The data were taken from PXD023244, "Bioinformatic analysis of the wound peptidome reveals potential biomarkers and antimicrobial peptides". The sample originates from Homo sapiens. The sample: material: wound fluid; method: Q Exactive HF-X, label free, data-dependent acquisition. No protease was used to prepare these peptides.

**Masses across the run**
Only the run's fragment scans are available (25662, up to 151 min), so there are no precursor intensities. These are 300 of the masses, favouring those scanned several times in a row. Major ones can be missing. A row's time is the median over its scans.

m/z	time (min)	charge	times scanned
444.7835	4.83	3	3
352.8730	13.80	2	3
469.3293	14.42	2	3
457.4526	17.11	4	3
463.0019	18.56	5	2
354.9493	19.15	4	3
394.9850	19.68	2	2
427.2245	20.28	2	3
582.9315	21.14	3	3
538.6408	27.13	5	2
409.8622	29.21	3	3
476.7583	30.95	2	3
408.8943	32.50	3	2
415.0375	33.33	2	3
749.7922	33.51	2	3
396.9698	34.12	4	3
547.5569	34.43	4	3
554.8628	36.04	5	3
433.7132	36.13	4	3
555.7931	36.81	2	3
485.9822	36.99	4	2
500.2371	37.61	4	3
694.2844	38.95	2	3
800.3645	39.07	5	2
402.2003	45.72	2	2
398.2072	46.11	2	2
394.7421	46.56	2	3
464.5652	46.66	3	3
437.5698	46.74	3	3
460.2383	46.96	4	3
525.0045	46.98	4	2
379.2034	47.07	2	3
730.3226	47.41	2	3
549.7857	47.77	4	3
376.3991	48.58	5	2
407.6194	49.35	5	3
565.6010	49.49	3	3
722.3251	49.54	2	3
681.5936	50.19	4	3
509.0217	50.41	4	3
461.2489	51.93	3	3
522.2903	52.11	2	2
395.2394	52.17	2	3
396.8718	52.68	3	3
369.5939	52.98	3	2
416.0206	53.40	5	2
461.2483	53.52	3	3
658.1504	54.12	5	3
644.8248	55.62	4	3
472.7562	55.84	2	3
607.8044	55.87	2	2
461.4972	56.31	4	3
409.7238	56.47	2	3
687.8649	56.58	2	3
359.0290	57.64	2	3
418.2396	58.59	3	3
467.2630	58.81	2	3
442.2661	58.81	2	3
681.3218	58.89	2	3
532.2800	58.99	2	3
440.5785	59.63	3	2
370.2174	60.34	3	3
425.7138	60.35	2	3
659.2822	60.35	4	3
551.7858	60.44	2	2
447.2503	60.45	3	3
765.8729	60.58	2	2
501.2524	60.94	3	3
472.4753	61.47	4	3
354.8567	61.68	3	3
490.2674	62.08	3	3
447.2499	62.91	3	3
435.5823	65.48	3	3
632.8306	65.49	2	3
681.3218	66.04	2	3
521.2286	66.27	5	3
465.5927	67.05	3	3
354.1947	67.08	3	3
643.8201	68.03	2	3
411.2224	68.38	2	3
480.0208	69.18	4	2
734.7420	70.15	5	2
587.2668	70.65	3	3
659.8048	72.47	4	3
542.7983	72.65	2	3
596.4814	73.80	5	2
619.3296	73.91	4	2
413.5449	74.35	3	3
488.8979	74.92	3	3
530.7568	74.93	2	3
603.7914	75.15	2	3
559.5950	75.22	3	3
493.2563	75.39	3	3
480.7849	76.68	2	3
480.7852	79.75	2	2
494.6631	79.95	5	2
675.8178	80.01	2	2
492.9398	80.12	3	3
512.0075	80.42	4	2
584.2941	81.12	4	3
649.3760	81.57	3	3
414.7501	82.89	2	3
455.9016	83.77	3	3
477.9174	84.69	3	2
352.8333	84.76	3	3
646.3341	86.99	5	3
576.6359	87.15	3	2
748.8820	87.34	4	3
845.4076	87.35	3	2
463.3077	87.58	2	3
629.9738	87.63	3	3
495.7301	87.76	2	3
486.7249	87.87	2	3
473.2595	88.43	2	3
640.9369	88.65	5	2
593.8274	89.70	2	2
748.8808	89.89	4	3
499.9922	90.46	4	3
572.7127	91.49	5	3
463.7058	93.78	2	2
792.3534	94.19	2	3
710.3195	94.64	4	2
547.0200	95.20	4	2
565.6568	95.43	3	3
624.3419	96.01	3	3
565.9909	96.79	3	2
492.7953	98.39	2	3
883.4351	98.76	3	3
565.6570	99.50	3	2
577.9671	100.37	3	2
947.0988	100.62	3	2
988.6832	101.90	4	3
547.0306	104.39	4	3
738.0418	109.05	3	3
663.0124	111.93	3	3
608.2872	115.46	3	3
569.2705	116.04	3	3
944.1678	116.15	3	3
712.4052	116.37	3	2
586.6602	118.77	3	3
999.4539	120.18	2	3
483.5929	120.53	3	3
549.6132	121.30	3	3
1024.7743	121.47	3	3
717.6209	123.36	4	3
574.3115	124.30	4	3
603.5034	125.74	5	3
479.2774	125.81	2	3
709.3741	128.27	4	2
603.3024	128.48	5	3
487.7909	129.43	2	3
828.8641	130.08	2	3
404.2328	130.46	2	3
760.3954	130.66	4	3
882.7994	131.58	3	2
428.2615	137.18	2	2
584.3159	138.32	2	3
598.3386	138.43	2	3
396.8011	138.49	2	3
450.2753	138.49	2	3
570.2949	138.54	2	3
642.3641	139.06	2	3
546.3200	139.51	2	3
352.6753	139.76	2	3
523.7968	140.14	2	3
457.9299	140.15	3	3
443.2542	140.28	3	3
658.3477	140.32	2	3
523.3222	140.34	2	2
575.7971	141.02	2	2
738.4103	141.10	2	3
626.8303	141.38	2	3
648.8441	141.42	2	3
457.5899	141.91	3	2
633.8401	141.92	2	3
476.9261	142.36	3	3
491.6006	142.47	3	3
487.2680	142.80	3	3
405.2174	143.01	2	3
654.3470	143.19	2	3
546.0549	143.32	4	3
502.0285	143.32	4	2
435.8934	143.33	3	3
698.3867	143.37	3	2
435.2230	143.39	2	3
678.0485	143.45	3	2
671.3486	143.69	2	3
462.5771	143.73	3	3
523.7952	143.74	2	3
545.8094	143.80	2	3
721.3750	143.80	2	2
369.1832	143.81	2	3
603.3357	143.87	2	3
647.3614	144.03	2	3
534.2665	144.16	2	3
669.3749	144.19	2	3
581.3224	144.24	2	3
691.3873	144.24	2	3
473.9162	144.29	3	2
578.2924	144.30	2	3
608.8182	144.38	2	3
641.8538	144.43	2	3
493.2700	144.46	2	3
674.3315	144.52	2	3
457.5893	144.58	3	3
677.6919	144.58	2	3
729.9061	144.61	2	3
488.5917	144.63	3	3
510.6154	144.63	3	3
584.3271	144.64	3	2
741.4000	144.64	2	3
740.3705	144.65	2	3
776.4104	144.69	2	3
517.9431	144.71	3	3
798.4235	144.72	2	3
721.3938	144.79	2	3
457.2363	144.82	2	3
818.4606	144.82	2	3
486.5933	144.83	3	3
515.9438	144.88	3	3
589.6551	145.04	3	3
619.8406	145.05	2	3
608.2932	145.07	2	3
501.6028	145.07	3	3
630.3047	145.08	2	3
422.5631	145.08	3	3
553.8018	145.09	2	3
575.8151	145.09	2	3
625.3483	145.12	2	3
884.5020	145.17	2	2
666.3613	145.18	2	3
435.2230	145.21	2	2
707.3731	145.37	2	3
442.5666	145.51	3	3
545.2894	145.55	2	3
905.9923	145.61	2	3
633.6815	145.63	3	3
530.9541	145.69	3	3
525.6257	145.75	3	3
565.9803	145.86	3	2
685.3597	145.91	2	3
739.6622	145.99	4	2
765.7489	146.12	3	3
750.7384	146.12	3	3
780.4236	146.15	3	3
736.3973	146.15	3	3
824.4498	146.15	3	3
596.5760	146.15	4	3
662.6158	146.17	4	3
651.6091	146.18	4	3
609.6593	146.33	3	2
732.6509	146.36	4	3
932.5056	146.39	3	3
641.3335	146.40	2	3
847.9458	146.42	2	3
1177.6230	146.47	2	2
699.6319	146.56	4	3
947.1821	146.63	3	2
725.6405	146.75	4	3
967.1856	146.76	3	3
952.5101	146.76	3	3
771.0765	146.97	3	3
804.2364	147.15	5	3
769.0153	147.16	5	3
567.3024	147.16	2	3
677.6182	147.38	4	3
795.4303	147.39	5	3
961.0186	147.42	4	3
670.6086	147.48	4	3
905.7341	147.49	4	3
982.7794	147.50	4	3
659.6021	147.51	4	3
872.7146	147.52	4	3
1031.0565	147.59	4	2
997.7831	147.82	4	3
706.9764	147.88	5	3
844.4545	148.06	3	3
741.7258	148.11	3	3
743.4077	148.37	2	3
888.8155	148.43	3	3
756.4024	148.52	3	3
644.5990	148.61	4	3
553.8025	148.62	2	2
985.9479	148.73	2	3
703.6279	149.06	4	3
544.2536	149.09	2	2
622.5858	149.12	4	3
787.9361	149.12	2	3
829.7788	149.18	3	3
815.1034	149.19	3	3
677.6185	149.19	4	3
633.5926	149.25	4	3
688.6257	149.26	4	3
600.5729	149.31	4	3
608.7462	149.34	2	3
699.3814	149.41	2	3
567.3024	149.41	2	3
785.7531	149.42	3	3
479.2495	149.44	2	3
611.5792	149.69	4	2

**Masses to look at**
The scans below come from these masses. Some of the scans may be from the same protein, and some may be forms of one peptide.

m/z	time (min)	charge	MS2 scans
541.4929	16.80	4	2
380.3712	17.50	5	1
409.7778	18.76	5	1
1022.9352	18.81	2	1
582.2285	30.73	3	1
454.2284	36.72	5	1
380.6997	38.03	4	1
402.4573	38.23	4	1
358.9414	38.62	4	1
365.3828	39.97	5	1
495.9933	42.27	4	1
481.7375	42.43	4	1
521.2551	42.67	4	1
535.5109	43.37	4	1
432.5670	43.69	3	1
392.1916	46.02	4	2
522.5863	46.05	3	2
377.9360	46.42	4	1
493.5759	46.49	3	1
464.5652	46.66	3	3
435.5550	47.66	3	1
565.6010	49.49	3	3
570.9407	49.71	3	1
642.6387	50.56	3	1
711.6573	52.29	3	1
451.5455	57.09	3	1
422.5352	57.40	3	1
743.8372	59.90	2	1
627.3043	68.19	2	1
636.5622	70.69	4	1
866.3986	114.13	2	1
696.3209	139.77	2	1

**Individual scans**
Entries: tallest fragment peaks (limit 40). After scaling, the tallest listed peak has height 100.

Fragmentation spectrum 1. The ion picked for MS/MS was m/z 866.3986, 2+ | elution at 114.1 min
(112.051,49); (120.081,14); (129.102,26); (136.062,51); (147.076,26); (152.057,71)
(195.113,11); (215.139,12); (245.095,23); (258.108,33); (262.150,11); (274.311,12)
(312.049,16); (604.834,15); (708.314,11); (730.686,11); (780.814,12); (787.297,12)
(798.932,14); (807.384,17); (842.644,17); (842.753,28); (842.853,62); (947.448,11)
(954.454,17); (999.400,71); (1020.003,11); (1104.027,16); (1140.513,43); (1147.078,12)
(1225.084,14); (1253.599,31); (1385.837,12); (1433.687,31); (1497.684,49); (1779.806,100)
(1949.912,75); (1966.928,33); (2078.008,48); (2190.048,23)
Fragment assignments: 262.150 y2 +SR, 708.314 y6, 807.384 y7 +V, 954.454 y8 +F, 1140.513 y10 +GE, 1253.599 y11 +L, 1497.684 y13 +PM[Oxidation], 1433.687 y13-64, 120.081 imm. F
Suggested sequence: FSPM[Oxidation]LGEFVSETESR (confidence 99%)
From: Fibrinogen alpha chain (FGA, P02671)

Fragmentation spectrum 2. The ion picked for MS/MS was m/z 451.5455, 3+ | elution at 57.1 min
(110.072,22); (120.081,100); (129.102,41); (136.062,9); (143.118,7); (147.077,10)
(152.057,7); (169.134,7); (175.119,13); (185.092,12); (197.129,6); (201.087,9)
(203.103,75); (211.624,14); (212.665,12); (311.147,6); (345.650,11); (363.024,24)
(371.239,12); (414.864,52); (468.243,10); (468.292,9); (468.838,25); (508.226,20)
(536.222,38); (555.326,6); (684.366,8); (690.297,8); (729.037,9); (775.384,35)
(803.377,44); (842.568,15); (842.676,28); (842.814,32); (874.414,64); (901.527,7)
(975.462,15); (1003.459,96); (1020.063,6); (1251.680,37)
Fragment assignments: 203.103 y2 +PS, 536.222 b5, 690.297 b7 +PG, 345.650 b7^2, 803.377 b8 +I, 874.414 b9 +A, 1003.459 b10 +E, 185.092 y2-18, 147.077 a2, 508.226 a5, 775.384 a8, 975.462 a10, 201.087 int(AE), 468.243 int(PGIAE), 110.072 imm. H, 120.081 imm. F
Suggested sequence: SSSHHPGIAEFPS (confidence 99%)
From: Fibrinogen alpha chain (FGA, P02671)

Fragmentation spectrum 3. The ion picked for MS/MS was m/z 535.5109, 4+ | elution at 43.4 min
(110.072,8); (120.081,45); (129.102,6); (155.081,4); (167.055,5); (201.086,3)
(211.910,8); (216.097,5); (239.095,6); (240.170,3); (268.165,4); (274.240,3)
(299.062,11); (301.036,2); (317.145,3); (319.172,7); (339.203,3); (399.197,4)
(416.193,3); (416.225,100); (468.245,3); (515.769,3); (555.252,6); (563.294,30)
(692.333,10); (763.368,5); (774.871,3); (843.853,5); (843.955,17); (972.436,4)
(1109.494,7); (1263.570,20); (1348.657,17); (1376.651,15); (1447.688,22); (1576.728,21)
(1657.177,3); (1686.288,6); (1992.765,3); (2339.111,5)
Fragment assignments: 319.172 y3 +SRG, 416.225 y4 +P, 563.294 y5 +F, 692.333 y6 +E, 763.368 y7 +A, 515.769 y10^2 +PGI, 216.097 b2 +TN, 317.145 b3 +T, 972.436 b9, 1109.494 b10 +H, 555.252 b10^2, 1263.570 b12 +PG, 1376.651 b13 +I, 1447.688 b14 +A, 1576.728 b15 +E, 399.197 y4-17, 1348.657 a13, 155.081 int(PG), 201.086 int(AE), 268.165 int(PGI), 339.203 int(PGIA), 468.245 int(PGIAE), 110.072 imm. H, 120.081 imm. F
Suggested sequence: TNTKESSSHHPGIAEFPSRG (confidence 99%)
From: Fibrinogen alpha chain (FGA, P02671)

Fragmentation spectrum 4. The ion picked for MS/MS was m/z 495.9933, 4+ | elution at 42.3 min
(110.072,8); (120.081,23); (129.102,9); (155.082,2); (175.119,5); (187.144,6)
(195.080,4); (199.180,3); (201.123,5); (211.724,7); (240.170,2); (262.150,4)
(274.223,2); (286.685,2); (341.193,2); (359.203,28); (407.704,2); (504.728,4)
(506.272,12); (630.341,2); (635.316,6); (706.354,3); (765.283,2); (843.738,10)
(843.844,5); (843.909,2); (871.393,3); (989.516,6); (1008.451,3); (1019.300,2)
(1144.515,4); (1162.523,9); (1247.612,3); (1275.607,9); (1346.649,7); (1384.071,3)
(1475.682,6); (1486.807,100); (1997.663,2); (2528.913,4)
Fragment assignments: 175.119 y1 +R, 262.150 y2 +S, 359.203 y3 +P, 506.272 y4 +F, 635.316 y5 +E, 706.354 y6 +A, 871.393 b8, 1008.451 b9 +H, 504.728 b9^2, 1162.523 b11 +PG, 1275.607 b12 +I, 1346.649 b13 +A, 1475.682 b14 +E, 341.193 y3-18, 1144.515 b11-18, 1247.612 a12, 155.082 int(PG), 110.072 imm. H, 120.081 imm. F
Suggested sequence: NTKESSSHHPGIAEFPSR (confidence 99%)
From: Fibrinogen alpha chain (FGA, P02671)

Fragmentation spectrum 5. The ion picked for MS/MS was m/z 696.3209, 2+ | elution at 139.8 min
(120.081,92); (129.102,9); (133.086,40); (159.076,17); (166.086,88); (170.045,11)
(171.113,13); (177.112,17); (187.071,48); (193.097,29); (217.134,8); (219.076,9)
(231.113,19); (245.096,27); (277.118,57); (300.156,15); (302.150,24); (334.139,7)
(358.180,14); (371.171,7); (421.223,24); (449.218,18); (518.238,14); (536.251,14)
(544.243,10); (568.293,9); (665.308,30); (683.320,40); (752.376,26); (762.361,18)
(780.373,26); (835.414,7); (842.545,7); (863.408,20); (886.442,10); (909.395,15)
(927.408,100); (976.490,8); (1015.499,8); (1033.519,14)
Fragment assignments: 166.086 y1 +F, 302.150 b3 +FPG, 449.218 b4 +F, 683.320 b6 +FS, 780.373 b7 +P, 927.408 b8 +M[Oxidation], 277.118 y2-18, 334.139 y3-18, 665.308 b6-18, 762.361 b7-18, 863.408 b8-64, 909.395 b8-18, 976.490 b9-64, 1033.519 b10-64, 217.134 a2, 421.223 a4, 752.376 a7, 159.076 int(GE-28), 171.113 int(LG), 187.071 int(GE), 245.096 int(PM[Oxidation]), 300.156 int(LGE), 358.180 int(PM[Oxidation]L), 536.251 int(PGFFS), 544.243 int(PM[Oxidation]LGE), 120.081 imm. F
Suggested sequence: FPGFFSPM[Oxidation]LGEF (confidence 95%)
From: Fibrinogen alpha chain (FGA, P02671)

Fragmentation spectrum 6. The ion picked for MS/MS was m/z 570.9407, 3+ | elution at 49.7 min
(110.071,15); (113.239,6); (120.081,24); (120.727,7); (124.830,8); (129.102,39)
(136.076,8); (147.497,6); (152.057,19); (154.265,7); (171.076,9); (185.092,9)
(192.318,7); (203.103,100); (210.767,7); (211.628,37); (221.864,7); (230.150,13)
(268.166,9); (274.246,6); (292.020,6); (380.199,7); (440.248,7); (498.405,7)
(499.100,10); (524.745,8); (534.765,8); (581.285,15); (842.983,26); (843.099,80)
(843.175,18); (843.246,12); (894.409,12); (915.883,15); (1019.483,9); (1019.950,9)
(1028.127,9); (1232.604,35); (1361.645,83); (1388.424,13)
Relative to scan 2, this peptide measures about 358.19 Da heavier. Recurring here: scan 2's y2. Shifted by that mass, divided by the ion's charge: scan 2's b5 to 894.409 (b8 here), b7^2 to 524.745 (b10^2 here), b9 to 1232.604 (b12 here), b10 to 1361.645 (b13 here).
Fragment assignments: 203.103 y2 +PS, 230.150 b2 +TK, 894.409 b8, 524.745 b10^2 +PG, 581.285 b11^2 +I, 1232.604 b12 +A, 1361.645 b13 +E, 185.092 y2-18, 268.166 int(PGI), 110.071 imm. H, 120.081 imm. F
Suggested sequence: TKESSSHHPGIAEFPS (confidence 90%)
From: Fibrinogen alpha chain (FGA, P02671)

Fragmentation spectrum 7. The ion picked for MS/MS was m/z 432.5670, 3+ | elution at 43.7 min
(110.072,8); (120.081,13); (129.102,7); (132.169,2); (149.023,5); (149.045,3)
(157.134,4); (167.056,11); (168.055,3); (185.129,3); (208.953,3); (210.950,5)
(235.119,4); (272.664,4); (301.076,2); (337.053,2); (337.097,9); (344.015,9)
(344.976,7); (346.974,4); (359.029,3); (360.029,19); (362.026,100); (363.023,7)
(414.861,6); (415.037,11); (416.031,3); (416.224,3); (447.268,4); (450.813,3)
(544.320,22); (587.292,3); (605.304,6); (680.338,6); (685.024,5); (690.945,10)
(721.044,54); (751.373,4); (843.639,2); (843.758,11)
Fragment assignments: 447.268 y4, 544.320 y5 +P, 272.664 y5^2, 235.119 b2 +HP, 605.304 b6, 129.102 y1-18, 587.292 b6-18, 110.072 imm. H, 120.081 imm. F
Suggested sequence: HPGIAEFPSRGK (confidence 90%)
From: Fibrinogen alpha chain (FGA, P02671)

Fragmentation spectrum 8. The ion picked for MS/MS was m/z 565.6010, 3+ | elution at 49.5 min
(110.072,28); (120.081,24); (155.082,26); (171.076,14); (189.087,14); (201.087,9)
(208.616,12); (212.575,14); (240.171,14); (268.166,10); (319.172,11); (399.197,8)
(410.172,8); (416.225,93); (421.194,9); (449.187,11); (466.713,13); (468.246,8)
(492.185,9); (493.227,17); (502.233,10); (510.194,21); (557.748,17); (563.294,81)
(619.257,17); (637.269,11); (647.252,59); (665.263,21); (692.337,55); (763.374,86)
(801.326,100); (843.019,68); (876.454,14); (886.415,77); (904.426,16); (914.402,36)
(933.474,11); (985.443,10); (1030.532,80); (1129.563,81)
Relative to scan 3, the neutral mass is about 444.23 Da lighter. The peaks in common include scan 3's y3, y4, y5, y6 and y7. Shifted by that mass: that scan's b10 to 665.263 (b6 here).
Fragment assignments: 319.172 y3 +SRG, 416.225 y4 +P, 208.616 y4^2, 563.294 y5 +F, 692.337 y6 +E, 763.374 y7 +A, 876.454 y8 +I, 933.474 y9 +G, 1030.532 y10 +P, 665.263 b6, 410.172 b8^2 +PG, 466.713 b9^2 +I, 502.233 b10^2 +A, 399.197 y4-17, 510.194 b5-18, 647.252 b6-18, 801.326 b8-18, 985.443 b10-18, 493.227 b10-18^2, 557.748 b11-18^2, 189.087 a2, 637.269 a6, 155.082 int(PG), 201.087 int(AE), 268.166 int(PGI), 449.187 int(SSHH), 468.246 int(PGIAE), 110.072 imm. H, 120.081 imm. F
Suggested sequence: ESSSHHPGIAEFPSRG (confidence 99%)
From: Fibrinogen alpha chain (FGA, P02671)

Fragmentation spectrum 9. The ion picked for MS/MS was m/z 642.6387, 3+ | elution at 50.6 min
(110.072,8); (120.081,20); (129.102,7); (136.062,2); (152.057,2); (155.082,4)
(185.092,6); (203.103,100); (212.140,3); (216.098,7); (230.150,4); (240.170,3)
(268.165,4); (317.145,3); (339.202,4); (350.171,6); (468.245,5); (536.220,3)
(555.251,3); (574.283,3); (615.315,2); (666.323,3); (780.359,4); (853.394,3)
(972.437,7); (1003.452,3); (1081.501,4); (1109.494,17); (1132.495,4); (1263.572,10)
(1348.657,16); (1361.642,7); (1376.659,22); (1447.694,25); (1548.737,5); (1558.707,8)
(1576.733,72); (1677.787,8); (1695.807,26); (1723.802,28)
Against scan 3, the neutral mass is about 213.12 Da lighter. The peaks in common include scan 3's b3, b9, b10, b10^2, b12, b13, b14 and b15. Shifted by that mass: scan 3's y4 to 203.103 (y2 here), y5 to 350.171 (y3 here).
Fragment assignments: 203.103 y2 +PS, 350.171 y3 +F, 216.098 b2 +TN, 317.145 b3 +T, 574.283 b5 +KE, 972.437 b9, 1109.494 b10 +H, 555.251 b10^2, 1263.572 b12 +PG, 1376.659 b13 +I, 1447.694 b14 +A, 1576.733 b15 +E, 1723.802 b16 +F, 185.092 y2-18, 780.359 b15-17^2, 853.394 b16-18^2, 1081.501 a10, 1348.657 a13, 1548.737 a15, 1695.807 a16, 155.082 int(PG), 212.140 int(TK-18), 230.150 int(TK), 268.165 int(PGI), 339.202 int(PGIA), 468.245 int(PGIAE), 615.315 int(PGIAEF), 110.072 imm. H, 120.081 imm. F
Suggested sequence: TNTKESSSHHPGIAEFPS (confidence 99%)
From: Fibrinogen alpha chain (FGA, P02671)

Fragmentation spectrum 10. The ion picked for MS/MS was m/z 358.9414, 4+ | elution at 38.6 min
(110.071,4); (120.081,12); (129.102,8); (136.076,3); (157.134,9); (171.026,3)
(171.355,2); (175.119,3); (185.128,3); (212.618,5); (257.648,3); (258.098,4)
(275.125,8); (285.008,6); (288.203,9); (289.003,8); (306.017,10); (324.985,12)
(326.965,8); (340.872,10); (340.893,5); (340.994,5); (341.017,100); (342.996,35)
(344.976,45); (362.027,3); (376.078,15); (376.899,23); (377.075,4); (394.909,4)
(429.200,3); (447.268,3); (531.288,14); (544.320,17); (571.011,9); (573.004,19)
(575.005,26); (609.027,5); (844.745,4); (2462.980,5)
Fragment assignments: 447.268 y4, 544.320 y5 +P, 531.288 y10^2, 275.125 b2 +HH, 429.200 b4 +PG, 129.102 y1-18, 110.071 imm. H, 120.081 imm. F
Suggested sequence: HHPGIAEFPSRGK (confidence 90%)
From: Fibrinogen alpha chain (FGA, P02671)

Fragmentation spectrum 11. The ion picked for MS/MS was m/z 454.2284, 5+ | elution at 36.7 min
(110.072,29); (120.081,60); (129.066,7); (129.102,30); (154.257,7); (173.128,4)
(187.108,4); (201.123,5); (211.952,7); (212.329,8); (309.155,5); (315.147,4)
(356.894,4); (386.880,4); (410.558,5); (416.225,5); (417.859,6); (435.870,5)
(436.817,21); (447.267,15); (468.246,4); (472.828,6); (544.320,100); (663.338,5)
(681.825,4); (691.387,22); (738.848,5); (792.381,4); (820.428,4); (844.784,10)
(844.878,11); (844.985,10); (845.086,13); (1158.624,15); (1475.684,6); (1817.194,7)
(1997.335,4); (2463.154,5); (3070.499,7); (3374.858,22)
Compared with scan 3, the neutral mass is about 128.09 Da heavier. Shifted by that mass: that scan's y3 to 447.267 (y4 here), y4 to 544.320 (y5 here), y5 to 691.387 (y6 here), y6 to 820.428 (y7 here).
Fragment assignments: 447.267 y4, 544.320 y5 +P, 691.387 y6 +F, 820.428 y7 +E, 1158.624 y11, 386.880 y11^3, 129.102 y1-18, 187.108 y2-17, 468.246 int(PGIAE), 110.072 imm. H, 120.081 imm. F
Suggested sequence: TNTKESSSHHPGIAEFPSRGK (confidence 90%)
From: Fibrinogen alpha chain (FGA, P02671)

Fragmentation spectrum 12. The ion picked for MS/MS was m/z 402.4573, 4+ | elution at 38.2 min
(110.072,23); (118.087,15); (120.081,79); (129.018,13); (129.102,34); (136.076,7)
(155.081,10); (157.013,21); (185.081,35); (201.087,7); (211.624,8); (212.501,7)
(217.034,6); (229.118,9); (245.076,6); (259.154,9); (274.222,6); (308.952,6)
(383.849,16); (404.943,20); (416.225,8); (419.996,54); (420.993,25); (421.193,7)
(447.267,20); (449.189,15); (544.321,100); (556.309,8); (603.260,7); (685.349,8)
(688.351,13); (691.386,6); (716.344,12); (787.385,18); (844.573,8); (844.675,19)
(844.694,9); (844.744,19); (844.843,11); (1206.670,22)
Compared with scan 10, the neutral mass is about 174.06 Da heavier. The peaks in common include scan 10's y4 and y5. Moved by the same mass: scan 10's b2 to 449.189 (b4 here), b4 to 603.260 (b6 here).
Fragment assignments: 447.267 y4, 544.321 y5 +P, 691.386 y6 +F, 449.189 b4, 603.260 b6 +PG, 716.344 b7 +I, 787.385 b8 +A, 129.102 y1-18, 421.193 a4, 688.351 a7, 110.072 imm. H, 120.081 imm. F
Suggested sequence: SSHHPGIAEFPSRGK (confidence 99%)
From: Fibrinogen alpha chain (FGA, P02671)

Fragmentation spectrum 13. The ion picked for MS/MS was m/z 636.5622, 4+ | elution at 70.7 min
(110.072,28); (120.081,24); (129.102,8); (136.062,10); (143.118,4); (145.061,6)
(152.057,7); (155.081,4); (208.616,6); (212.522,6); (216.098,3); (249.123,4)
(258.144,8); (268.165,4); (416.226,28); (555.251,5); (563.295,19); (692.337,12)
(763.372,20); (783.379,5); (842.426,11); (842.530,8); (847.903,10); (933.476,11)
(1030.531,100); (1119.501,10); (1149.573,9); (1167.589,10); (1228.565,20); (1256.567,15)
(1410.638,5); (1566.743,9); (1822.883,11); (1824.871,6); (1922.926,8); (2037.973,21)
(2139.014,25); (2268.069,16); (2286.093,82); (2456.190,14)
Compared with scan 3, the neutral mass is about 404.21 Da heavier. Shared peaks include that scan's y4, y5, y6 and y7.
Fragment assignments: 416.226 y4, 208.616 y4^2, 563.295 y5 +F, 692.337 y6 +E, 763.372 y7 +A, 933.476 y9 +GI, 1030.531 y10 +P, 1167.589 y11 +H, 783.379 y15^2, 847.903 y16^2 +E, 1822.883 y17 +K, 2037.973 y19 +NT, 2139.014 y20 +T, 2286.093 y21 +F, 2456.190 y23 +GI, 145.061 b2 +SG, 258.144 b3 +I, 1149.573 y11-18, 2268.069 y21-18, 155.081 int(PG), 216.098 int(TN), 249.123 int(FT), 268.165 int(PGI), 110.072 imm. H, 120.081 imm. F
Suggested sequence: SGIFTNTKESSSHHPGIAEFPSRG (confidence 99%)
From: Fibrinogen alpha chain (FGA, P02671)

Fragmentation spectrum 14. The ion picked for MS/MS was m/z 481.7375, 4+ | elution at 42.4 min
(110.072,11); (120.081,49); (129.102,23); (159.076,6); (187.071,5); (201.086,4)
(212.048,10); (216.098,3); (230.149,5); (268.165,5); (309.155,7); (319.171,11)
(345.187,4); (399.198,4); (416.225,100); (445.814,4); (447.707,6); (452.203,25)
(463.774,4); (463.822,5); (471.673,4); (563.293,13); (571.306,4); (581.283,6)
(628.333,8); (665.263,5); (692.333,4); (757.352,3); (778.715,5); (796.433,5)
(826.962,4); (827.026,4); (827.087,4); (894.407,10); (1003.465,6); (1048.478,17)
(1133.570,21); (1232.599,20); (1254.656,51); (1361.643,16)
Relative to scan 6, this peptide measures about 213.12 Da heavier. Recurring here: that scan's b2, b8, b11^2, b12 and b13. Moved by the same mass: that scan's y2 to 416.225 (y4 here).
Fragment assignments: 319.171 y3 +SRG, 416.225 y4 +P, 563.293 y5 +F, 692.333 y6 +E, 230.149 b2 +TK, 757.352 b7, 894.407 b8 +H, 447.707 b8^2, 1048.478 b10 +PG, 581.283 b11^2 +I, 1232.599 b12 +A, 1361.643 b13 +E, 399.198 y4-17, 201.086 int(AE), 268.165 int(PGI), 110.072 imm. H, 120.081 imm. F
Suggested sequence: TKESSSHHPGIAEFPSRG (confidence 98%)
From: Fibrinogen alpha chain (FGA, P02671)

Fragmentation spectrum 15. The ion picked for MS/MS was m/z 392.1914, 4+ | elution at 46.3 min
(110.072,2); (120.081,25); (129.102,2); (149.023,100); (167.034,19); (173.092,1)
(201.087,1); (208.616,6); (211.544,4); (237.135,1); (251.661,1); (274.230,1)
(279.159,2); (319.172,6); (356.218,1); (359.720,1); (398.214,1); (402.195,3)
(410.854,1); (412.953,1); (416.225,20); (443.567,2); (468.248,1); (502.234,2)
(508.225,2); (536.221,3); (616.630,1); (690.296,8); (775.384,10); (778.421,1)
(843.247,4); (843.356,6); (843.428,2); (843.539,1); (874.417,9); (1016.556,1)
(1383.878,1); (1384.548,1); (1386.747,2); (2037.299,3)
Relative to scan 8, the neutral mass is about 129.04 Da lighter. The peaks in common include that scan's y3, y4 and y4^2. Shifted by that mass, divided by the ion's charge: scan 8's b6 to 536.221 (b5 here), b9^2 to 402.195 (b8^2 here).
Fragment assignments: 319.172 y3 +SRG, 416.225 y4 +P, 208.616 y4^2, 536.221 b5, 690.296 b7 +PG, 402.195 b8^2 +I, 874.417 b9 +A, 502.234 b10^2 +E, 398.214 y4-18, 508.225 a5, 468.248 int(PGIAE), 110.072 imm. H, 120.081 imm. F
Suggested sequence: SSSHHPGIAEFPSRG (confidence 99%)
From: Fibrinogen alpha chain (FGA, P02671)

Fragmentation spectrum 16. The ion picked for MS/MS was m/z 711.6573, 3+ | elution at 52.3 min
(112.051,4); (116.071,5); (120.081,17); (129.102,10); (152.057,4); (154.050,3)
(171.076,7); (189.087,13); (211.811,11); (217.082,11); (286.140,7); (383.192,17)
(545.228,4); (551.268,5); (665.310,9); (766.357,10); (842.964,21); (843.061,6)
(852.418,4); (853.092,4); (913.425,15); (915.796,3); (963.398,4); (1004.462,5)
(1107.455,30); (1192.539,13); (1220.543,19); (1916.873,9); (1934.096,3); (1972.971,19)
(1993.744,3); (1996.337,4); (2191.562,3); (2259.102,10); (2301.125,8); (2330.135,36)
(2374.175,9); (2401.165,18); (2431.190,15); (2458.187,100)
Fragment assignments: 551.268 y5, 665.310 y6 +N, 766.357 y7 +T, 913.425 y8 +F, 1916.873 y18, 217.082 b2 +SE, 963.398 b9, 1107.455 b11 +SG, 1220.543 b12 +I, 545.228 b11-18^2, 189.087 a2, 1192.539 a12, 120.081 imm. F
Suggested sequence: SETESRGSESGIFTNTKESS (confidence 90%)
From: Fibrinogen alpha chain (FGA, P02671)

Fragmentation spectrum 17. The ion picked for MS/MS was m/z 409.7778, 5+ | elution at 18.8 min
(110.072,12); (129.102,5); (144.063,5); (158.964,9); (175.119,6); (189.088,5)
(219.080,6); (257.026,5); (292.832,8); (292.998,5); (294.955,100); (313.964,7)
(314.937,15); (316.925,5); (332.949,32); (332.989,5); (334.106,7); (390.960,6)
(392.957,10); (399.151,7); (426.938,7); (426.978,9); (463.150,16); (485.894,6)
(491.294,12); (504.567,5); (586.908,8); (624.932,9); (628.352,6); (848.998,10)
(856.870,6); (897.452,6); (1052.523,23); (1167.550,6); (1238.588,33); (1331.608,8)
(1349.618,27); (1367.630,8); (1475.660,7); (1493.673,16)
Fragment assignments: 175.119 y1 +R, 491.294 y4 +STK, 628.352 y5 +H, 1052.523 y9, 1167.550 y10 +D, 1238.588 y11 +A, 1367.630 y12 +E, 504.567 y14^3 +GS, 219.080 b2 +M[Oxidation]A, 334.106 b3 +D, 463.150 b4 +E, 897.452 y8-18, 1349.618 y12-18, 1493.673 y14-18, 399.151 b4-64, 110.072 imm. H
Suggested sequence: M[Oxidation]ADEAGSEADHEGTHSTKR (confidence 99%)
From: Fibrinogen alpha chain (FGA, P02671)

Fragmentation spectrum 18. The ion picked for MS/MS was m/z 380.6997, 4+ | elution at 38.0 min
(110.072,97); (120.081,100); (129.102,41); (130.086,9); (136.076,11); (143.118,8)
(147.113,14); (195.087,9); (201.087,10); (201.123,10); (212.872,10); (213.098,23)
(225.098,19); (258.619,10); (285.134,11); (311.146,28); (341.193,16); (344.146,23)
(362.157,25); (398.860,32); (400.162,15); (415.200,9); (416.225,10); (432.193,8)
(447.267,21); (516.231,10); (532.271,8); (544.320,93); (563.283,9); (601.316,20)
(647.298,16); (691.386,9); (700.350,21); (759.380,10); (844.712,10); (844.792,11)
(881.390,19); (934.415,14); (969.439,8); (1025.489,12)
Relative to scan 12, this peptide measures about 87.03 Da lighter. Shared peaks include scan 12's y4, y5 and y6. Moved by the same mass: that scan's b4 to 362.157 (b3 here), b6 to 516.231 (b5 here), b8 to 700.350 (b7 here).
Fragment assignments: 147.113 y1 +K, 447.267 y4 +SRG, 544.320 y5 +P, 691.386 y6 +F, 225.098 b2 +SH, 362.157 b3 +H, 516.231 b5 +PG, 258.619 b5^2, 700.350 b7 +IA, 415.200 b8^2 +E, 129.102 y1-18, 130.086 y1-17, 344.146 b3-18, 201.087 int(AE), 341.193 int(PSR), 110.072 imm. H, 120.081 imm. F
Suggested sequence: SHHPGIAEFPSRGK (confidence 99%)
From: Fibrinogen alpha chain (FGA, P02671)

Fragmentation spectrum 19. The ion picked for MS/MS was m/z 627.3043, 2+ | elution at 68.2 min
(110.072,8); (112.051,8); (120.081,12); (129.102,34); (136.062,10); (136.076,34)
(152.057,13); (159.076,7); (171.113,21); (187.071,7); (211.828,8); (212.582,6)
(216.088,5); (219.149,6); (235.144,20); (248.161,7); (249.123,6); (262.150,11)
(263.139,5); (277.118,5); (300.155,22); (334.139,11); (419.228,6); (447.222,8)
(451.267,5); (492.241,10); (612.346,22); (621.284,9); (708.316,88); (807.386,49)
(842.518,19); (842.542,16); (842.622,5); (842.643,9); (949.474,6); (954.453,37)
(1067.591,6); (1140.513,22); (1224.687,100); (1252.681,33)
Compared with scan 1, this peptide measures about 478.19 Da lighter. Shared peaks include that scan's y2, y6, y7, y8 and y10.
Fragment assignments: 262.150 y2 +SR, 492.241 y4 +TE, 621.284 y5 +E, 708.316 y6 +S, 807.386 y7 +V, 954.453 y8 +F, 1140.513 y10 +GE, 171.113 b2 +LG, 300.155 b3 +E, 447.222 b4 +F, 419.228 a4, 159.076 int(GE-28), 187.071 int(GE), 249.123 int(EF-28), 277.118 int(EF), 334.139 int(GEF), 120.081 imm. F
Suggested sequence: LGEFVSETESR (confidence 99%)
From: Fibrinogen alpha chain (FGA, P02671)

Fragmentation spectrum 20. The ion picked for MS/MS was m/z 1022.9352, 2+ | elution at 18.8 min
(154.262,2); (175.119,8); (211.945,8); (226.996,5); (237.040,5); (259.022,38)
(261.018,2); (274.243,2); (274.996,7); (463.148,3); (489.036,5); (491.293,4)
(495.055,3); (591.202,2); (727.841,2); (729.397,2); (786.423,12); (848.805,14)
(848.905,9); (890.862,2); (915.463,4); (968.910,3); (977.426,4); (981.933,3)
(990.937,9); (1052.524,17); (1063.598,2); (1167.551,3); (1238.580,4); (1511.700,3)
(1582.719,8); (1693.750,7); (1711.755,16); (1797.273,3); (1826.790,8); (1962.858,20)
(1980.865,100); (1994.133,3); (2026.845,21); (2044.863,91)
The same neutral mass as scan 17, in a different charge state and at about the same time. The peaks in common include that scan's b4, y1, y4, y9, y10 and y11.
Fragment assignments: 175.119 y1 +R, 491.293 y4 +STK, 729.397 y6 +TH, 786.423 y7 +G, 915.463 y8 +E, 1052.524 y9 +H, 1167.551 y10 +D, 1238.580 y11 +A, 727.841 y13^2 +SE, 1511.700 y14 +G, 1582.719 y15 +A, 1711.755 y16 +E, 1826.790 y17 +D, 463.148 b4, 591.202 b6 +AG, 1693.750 y16-18, 990.937 p-64^2, 2044.863 p
Suggested sequence: M[Oxidation]ADEAGSEADHEGTHSTKR (confidence 99%)
From: Fibrinogen alpha chain (FGA, P02671)

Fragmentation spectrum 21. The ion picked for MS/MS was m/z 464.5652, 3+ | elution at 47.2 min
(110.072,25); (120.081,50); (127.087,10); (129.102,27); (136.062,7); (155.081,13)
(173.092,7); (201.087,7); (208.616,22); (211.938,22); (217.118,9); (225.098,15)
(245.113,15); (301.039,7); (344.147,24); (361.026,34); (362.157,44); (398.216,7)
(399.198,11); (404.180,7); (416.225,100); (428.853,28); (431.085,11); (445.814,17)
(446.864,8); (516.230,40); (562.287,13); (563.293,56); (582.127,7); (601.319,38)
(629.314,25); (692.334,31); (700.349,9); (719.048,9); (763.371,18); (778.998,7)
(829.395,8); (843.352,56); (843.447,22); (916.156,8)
Relative to scan 18, this peptide measures about 128.10 Da lighter. Shared peaks include scan 18's b2, b3, b5 and b7. Shifted by that mass: that scan's y5 to 416.225 (y4 here), y6 to 563.293 (y5 here).
Fragment assignments: 416.225 y4, 208.616 y4^2, 563.293 y5 +F, 692.334 y6 +E, 763.371 y7 +A, 225.098 b2 +SH, 362.157 b3 +H, 516.230 b5 +PG, 629.314 b6 +I, 700.349 b7 +A, 829.395 b8 +E, 398.216 y4-18, 399.198 y4-17, 344.147 b3-18, 601.319 a6, 127.087 int(PG-28), 155.081 int(PG), 173.092 int(AE-28), 201.087 int(AE), 110.072 imm. H, 120.081 imm. F
Suggested sequence: SHHPGIAEFPSRG (confidence 99%)
From: Fibrinogen alpha chain (FGA, P02671)

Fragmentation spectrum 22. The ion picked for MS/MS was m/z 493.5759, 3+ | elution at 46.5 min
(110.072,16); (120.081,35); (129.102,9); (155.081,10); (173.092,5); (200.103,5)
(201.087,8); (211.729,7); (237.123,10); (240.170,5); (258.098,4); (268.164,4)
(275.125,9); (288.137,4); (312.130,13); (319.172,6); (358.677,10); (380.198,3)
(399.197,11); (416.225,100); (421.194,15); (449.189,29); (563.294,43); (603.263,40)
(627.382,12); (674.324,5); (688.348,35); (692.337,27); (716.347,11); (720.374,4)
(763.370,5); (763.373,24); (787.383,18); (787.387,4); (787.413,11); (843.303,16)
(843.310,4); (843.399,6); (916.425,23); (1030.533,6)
Against scan 15, the neutral mass is about 87.03 Da lighter. Shared peaks include that scan's y3 and y4. Shifted by that mass, divided by the ion's charge: scan 15's b5 to 449.189 (b4 here), b7 to 603.263 (b6 here), b8^2 to 358.677 (b7^2 here), b9 to 787.383 (b8 here).
Fragment assignments: 319.172 y3 +SRG, 416.225 y4 +P, 563.294 y5 +F, 692.337 y6 +E, 763.373 y7 +A, 1030.533 y10 +PGI, 312.130 b3 +SSH, 449.189 b4 +H, 603.263 b6 +PG, 716.347 b7 +I, 358.677 b7^2, 787.383 b8 +A, 916.425 b9 +E, 399.197 y4-17, 200.103 y4-17^2, 674.324 y6-18, 421.194 a4, 688.348 a7, 155.081 int(PG), 173.092 int(AE-28), 201.087 int(AE), 268.164 int(PGI), 275.125 int(HH), 110.072 imm. H, 120.081 imm. F
Suggested sequence: SSHHPGIAEFPSRG (confidence 99%)
From: Fibrinogen alpha chain (FGA, P02671)

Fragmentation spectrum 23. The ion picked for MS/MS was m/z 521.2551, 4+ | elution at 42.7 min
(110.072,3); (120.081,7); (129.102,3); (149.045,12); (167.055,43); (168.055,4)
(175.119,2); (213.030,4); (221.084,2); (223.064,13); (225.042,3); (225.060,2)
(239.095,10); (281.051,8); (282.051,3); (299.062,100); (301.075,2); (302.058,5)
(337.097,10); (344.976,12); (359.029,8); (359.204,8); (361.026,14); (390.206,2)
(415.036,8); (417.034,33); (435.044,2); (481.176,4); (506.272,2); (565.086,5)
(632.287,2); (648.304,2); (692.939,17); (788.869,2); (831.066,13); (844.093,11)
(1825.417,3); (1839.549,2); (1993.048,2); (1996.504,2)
Compared with scan 4, the neutral mass is about 101.05 Da heavier. Recurring here: that scan's y1, y3 and y4.
Fragment assignments: 175.119 y1 +R, 359.204 y3 +PS, 506.272 y4 +F, 632.287 b12^2, 788.869 b15^2 +IAE, 110.072 imm. H, 120.081 imm. F
Suggested sequence: TNTKESSSHHPGIAEFPSR (confidence 60%)
From: Fibrinogen alpha chain (FGA, P02671), if the peptide is right

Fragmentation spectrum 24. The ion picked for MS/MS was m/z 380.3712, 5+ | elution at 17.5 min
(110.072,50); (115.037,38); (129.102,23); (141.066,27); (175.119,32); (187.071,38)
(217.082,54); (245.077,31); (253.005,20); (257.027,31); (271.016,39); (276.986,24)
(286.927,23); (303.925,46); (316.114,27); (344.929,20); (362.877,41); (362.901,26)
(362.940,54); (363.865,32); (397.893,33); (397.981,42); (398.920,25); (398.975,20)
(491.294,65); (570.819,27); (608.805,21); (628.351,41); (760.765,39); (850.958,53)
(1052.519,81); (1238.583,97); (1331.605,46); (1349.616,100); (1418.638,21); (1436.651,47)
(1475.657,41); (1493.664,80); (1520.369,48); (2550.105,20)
Compared with scan 17, the neutral mass is about 147.03 Da lighter. The peaks in common include scan 17's y1, y4, y5, y9 and y11. Moved by the same mass: that scan's b3 to 187.071 (b2 here), b4 to 316.114 (b3 here).
Fragment assignments: 175.119 y1 +R, 491.294 y4 +STK, 628.351 y5 +H, 1052.519 y9, 1238.583 y11 +AD, 187.071 b2 +AD, 316.114 b3 +E, 1349.616 y12-18, 1436.651 y13-18, 1493.664 y14-18, 217.082 int(SE), 245.077 int(DE), 110.072 imm. H
Suggested sequence: ADEAGSEADHEGTHSTKR (confidence 90%)
From: Fibrinogen alpha chain (FGA, P02671)

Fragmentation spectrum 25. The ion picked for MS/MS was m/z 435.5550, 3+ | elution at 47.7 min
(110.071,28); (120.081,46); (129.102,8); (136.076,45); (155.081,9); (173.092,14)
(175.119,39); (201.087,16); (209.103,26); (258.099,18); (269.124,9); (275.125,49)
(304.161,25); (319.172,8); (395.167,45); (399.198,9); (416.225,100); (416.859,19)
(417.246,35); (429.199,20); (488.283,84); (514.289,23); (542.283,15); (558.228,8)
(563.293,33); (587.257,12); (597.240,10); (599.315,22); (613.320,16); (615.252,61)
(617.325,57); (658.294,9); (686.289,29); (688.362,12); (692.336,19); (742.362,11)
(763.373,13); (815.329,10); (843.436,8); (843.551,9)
Relative to scan 21, this peptide measures about 87.03 Da lighter. Recurring here: that scan's y4, y5, y6 and y7. Moved by the same mass: scan 21's b3 to 275.125 (b2 here), b5 to 429.199 (b4 here), b6 to 542.283 (b5 here), b7 to 613.320 (b6 here), b8 to 742.362 (b7 here).
Fragment assignments: 319.172 y3 +SRG, 416.225 y4 +P, 563.293 y5 +F, 692.336 y6 +E, 763.373 y7 +A, 275.125 b2 +HH, 429.199 b4 +PG, 542.283 b5 +I, 613.320 b6 +A, 742.362 b7 +E, 399.198 y4-17, 514.289 a5, 110.071 imm. H, 120.081 imm. F
Suggested sequence: HHPGIAEFPSRG (confidence 99%)
From: Fibrinogen alpha chain (FGA, P02671)

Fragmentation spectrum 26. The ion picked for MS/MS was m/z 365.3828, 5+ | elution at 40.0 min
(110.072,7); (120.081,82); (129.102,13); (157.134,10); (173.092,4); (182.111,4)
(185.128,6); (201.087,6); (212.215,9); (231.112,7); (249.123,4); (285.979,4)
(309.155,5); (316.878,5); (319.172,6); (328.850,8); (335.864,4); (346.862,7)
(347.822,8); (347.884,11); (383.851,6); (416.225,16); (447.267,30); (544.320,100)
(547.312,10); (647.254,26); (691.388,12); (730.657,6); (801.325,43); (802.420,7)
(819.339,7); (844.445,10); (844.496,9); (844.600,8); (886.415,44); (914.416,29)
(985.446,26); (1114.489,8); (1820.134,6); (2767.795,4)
Relative to scan 8, this peptide measures about 128.10 Da heavier. Shifted by that mass: that scan's y3 to 447.267 (y4 here), y4 to 544.320 (y5 here), y5 to 691.388 (y6 here).
Fragment assignments: 447.267 y4, 544.320 y5 +P, 182.111 y5^3, 691.388 y6 +F, 819.339 b8, 129.102 y1-18, 802.420 y7-18, 647.254 b6-18, 801.325 b8-18, 914.416 b9-18, 985.446 b10-18, 1114.489 b11-18, 157.134 int(IA-28), 173.092 int(AE-28), 185.128 int(IA), 201.087 int(AE), 110.072 imm. H, 120.081 imm. F
Suggested sequence: ESSSHHPGIAEFPSRGK (confidence 90%)
From: Fibrinogen alpha chain (FGA, P02671)

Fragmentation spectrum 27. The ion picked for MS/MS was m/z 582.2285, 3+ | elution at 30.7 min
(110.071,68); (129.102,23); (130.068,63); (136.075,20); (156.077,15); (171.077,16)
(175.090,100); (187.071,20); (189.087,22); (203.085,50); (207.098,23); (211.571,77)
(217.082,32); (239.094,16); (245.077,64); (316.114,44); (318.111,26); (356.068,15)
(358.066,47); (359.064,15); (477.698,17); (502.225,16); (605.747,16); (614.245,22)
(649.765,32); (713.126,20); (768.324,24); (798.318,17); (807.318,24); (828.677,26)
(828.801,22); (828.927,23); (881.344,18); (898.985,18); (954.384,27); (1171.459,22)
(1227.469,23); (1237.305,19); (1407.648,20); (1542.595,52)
Fragment assignments: 207.098 y2 +ST, 502.225 y5 +GTH, 768.324 y7 +HE, 954.384 y9 +AD, 477.698 y9^2, 614.245 y12^2 +GSE, 649.765 y13^2 +A, 1542.595 y15 +DE, 807.318 y16^2 +A, 203.085 b2 +MA, 318.111 b3 +D, 189.087 y2-18, 798.318 y16-18^2, 175.090 a2, 187.071 int(AD), 217.082 int(SE), 245.077 int(DE), 316.114 int(ADE), 110.071 imm. H
Suggested sequence: MADEAGSEADHEGTHST (confidence 99%)
From: Fibrinogen alpha chain (FGA, P02671)

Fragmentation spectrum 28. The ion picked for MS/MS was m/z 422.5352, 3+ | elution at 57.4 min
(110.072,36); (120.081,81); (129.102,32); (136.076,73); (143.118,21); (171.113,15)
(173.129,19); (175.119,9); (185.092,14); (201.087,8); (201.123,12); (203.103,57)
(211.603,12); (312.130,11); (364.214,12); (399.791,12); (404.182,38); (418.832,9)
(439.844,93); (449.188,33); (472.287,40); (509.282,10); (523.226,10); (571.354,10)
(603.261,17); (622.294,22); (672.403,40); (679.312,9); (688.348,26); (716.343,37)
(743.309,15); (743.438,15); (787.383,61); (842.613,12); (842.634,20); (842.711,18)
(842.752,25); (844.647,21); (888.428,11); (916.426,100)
Compared with scan 2, the neutral mass is about 87.03 Da lighter. Shared peaks include scan 2's y2. Shifted by that mass: that scan's b5 to 449.188 (b4 here), b7 to 603.261 (b6 here), b8 to 716.343 (b7 here), b9 to 787.383 (b8 here), b10 to 916.426 (b9 here).
Fragment assignments: 203.103 y2 +PS, 312.130 b3 +SSH, 449.188 b4 +H, 603.261 b6 +PG, 716.343 b7 +I, 787.383 b8 +A, 916.426 b9 +E, 185.092 y2-18, 688.348 a7, 888.428 a9, 143.118 int(GI-28), 171.113 int(GI), 201.087 int(AE), 110.072 imm. H, 120.081 imm. F
Suggested sequence: SSHHPGIAEFPS (confidence 99%)
From: Fibrinogen alpha chain (FGA, P02671)

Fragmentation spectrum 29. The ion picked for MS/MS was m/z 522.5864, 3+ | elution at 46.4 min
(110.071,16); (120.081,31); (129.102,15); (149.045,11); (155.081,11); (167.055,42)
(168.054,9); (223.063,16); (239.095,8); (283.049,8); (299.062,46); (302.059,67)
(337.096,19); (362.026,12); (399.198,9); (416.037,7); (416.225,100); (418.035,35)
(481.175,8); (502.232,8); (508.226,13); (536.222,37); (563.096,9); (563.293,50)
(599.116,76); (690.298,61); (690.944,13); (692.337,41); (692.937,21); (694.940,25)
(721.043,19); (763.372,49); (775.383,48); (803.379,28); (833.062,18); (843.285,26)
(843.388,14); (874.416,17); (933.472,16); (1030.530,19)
The same neutral mass as scan 15, in a different charge state and at about the same time. Shared peaks include scan 15's b5, b7, b9, b10^2 and y4.
Fragment assignments: 416.225 y4, 563.293 y5 +F, 692.337 y6 +E, 763.372 y7 +A, 933.472 y9 +GI, 1030.530 y10 +P, 536.222 b5, 690.298 b7 +PG, 803.379 b8 +I, 874.416 b9 +A, 502.232 b10^2 +E, 399.198 y4-17, 508.226 a5, 775.383 a8, 155.081 int(PG), 110.071 imm. H, 120.081 imm. F
Suggested sequence: SSSHHPGIAEFPSRG (confidence 99%)
From: Fibrinogen alpha chain (FGA, P02671)

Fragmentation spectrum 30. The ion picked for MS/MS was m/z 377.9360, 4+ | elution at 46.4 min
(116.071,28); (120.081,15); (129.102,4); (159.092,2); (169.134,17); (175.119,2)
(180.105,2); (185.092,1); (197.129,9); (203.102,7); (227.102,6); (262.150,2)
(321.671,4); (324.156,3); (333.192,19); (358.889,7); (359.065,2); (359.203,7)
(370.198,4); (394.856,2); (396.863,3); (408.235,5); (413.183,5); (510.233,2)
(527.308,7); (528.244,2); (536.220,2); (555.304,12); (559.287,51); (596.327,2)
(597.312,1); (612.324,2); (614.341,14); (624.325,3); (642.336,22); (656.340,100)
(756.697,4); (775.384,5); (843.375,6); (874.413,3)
Against scan 15, this peptide measures about 57.02 Da lighter. Recurring here: scan 15's b5 and b9. Moved by the same mass, divided by the ion's charge: that scan's y3 to 262.150 (y2 here), y4 to 359.203 (y3 here), y4^2 to 180.105 (y3^2 here).
Fragment assignments: 175.119 y1 +R, 262.150 y2 +S, 359.203 y3 +P, 180.105 y3^2, 536.220 b5, 874.413 b9, 120.081 imm. F
Suggested sequence: SSSHHPGIAEFPSR (confidence 90%)
From: Fibrinogen alpha chain (FGA, P02671)

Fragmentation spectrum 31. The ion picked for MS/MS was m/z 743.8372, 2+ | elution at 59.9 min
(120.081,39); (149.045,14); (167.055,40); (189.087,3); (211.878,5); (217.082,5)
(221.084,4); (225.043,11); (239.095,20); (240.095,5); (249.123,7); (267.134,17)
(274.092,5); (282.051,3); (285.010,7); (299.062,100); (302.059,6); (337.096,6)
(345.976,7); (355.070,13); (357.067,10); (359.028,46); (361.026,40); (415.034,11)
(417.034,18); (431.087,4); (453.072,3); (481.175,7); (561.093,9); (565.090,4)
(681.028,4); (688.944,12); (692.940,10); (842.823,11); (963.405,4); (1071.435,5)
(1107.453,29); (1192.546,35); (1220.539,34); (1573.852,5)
Compared with scan 16, the neutral mass is about 646.29 Da lighter. The peaks in common include scan 16's b2, b9, b11 and b12. Moved by the same mass: scan 16's y8 to 267.134 (y2 here).
Fragment assignments: 267.134 y2 +FT, 217.082 b2 +SE, 963.405 b9, 1107.453 b11 +SG, 1220.539 b12 +I, 249.123 y2-18, 189.087 a2, 1192.546 a12, 120.081 imm. F
Suggested sequence: SETESRGSESGIFT (confidence 85%)
From: Fibrinogen alpha chain (FGA, P02671)

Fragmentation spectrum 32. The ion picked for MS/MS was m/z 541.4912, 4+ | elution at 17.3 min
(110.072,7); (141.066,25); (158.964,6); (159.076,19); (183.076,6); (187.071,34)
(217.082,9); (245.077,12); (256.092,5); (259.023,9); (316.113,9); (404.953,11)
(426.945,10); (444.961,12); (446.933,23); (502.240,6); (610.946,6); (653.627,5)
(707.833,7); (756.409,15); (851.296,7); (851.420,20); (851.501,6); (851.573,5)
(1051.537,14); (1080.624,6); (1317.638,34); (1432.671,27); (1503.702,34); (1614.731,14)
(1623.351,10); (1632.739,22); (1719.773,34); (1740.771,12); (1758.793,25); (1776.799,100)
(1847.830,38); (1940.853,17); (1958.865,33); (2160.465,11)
Relative to scan 24, the neutral mass is about 265.12 Da heavier. Shared peaks include scan 24's b2 and b3. Shifted by that mass: that scan's y4 to 756.409 (y7 here), y9 to 1317.638 (y12 here), y11 to 1503.702 (y14 here).
Fragment assignments: 756.409 y7, 1051.537 y10 +GTH, 1317.638 y12 +HE, 1432.671 y13 +D, 1503.702 y14 +A, 1632.739 y15 +E, 1719.773 y16 +S, 1776.799 y17 +G, 1847.830 y18 +A, 187.071 b2 +AD, 316.113 b3 +E, 707.833 y13-18^2, 1614.731 y15-18, 1758.793 y17-18, 1958.865 y19-18, 159.076 a2, 217.082 int(SE), 245.077 int(DE), 110.072 imm. H
Suggested sequence: ADEAGSEADHEGTHSTKRGHA (confidence 99%)
From: Fibrinogen alpha chain (FGA, P02671)

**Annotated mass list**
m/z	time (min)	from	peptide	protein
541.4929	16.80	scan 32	ADEAGSEADHEGTHSTKRGHA	FGA
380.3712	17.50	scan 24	ADEAGSEADHEGTHSTKR	FGA
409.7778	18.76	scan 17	M[Oxidation]ADEAGSEADHEGTHSTKR	FGA
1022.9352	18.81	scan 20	M[Oxidation]ADEAGSEADHEGTHSTKR	FGA
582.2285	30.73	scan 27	MADEAGSEADHEGTHST	FGA
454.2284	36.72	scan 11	TNTKESSSHHPGIAEFPSRGK	FGA
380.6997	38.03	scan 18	SHHPGIAEFPSRGK	FGA
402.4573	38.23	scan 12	SSHHPGIAEFPSRGK	FGA
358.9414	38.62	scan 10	HHPGIAEFPSRGK	FGA
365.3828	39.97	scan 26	ESSSHHPGIAEFPSRGK	FGA
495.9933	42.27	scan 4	NTKESSSHHPGIAEFPSR	FGA
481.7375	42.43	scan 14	TKESSSHHPGIAEFPSRG	FGA
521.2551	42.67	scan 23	TNTKESSSHHPGIAEFPSR (uncertain)	FGA, if the peptide is right
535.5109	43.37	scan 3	TNTKESSSHHPGIAEFPSRG	FGA
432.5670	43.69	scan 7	HPGIAEFPSRGK	FGA
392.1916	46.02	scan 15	SSSHHPGIAEFPSRG	FGA
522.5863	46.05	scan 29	SSSHHPGIAEFPSRG	FGA
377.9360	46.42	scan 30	SSSHHPGIAEFPSR	FGA
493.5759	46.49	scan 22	SSHHPGIAEFPSRG	FGA
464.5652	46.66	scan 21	SHHPGIAEFPSRG	FGA
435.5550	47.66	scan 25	HHPGIAEFPSRG	FGA
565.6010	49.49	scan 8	ESSSHHPGIAEFPSRG	FGA
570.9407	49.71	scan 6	TKESSSHHPGIAEFPS	FGA
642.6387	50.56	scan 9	TNTKESSSHHPGIAEFPS	FGA
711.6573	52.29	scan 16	SETESRGSESGIFTNTKESS	FGA
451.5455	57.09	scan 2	SSSHHPGIAEFPS	FGA
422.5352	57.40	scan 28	SSHHPGIAEFPS	FGA
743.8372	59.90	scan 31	SETESRGSESGIFT	FGA
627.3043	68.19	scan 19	LGEFVSETESR	FGA
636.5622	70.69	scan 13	SGIFTNTKESSSHHPGIAEFPSRG	FGA
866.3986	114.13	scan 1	FSPM[Oxidation]LGEFVSETESR	FGA
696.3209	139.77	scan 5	FPGFFSPM[Oxidation]LGEF	FGA

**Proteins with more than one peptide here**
- Scans 1, 2, 3, 4, 5, 6, 7, 8, 9, 10, 11, 12, 13, 14, 15, 16, 17, 18, 19, 20, 21, 22, 24, 25, 26, 27, 28, 29, 30, 31 and 32: 29 peptides of Fibrinogen alpha chain (FGA, P02671). These scans cover residues 529-575 and 603-624 of its 866 residues. Scan 23 may belong here too.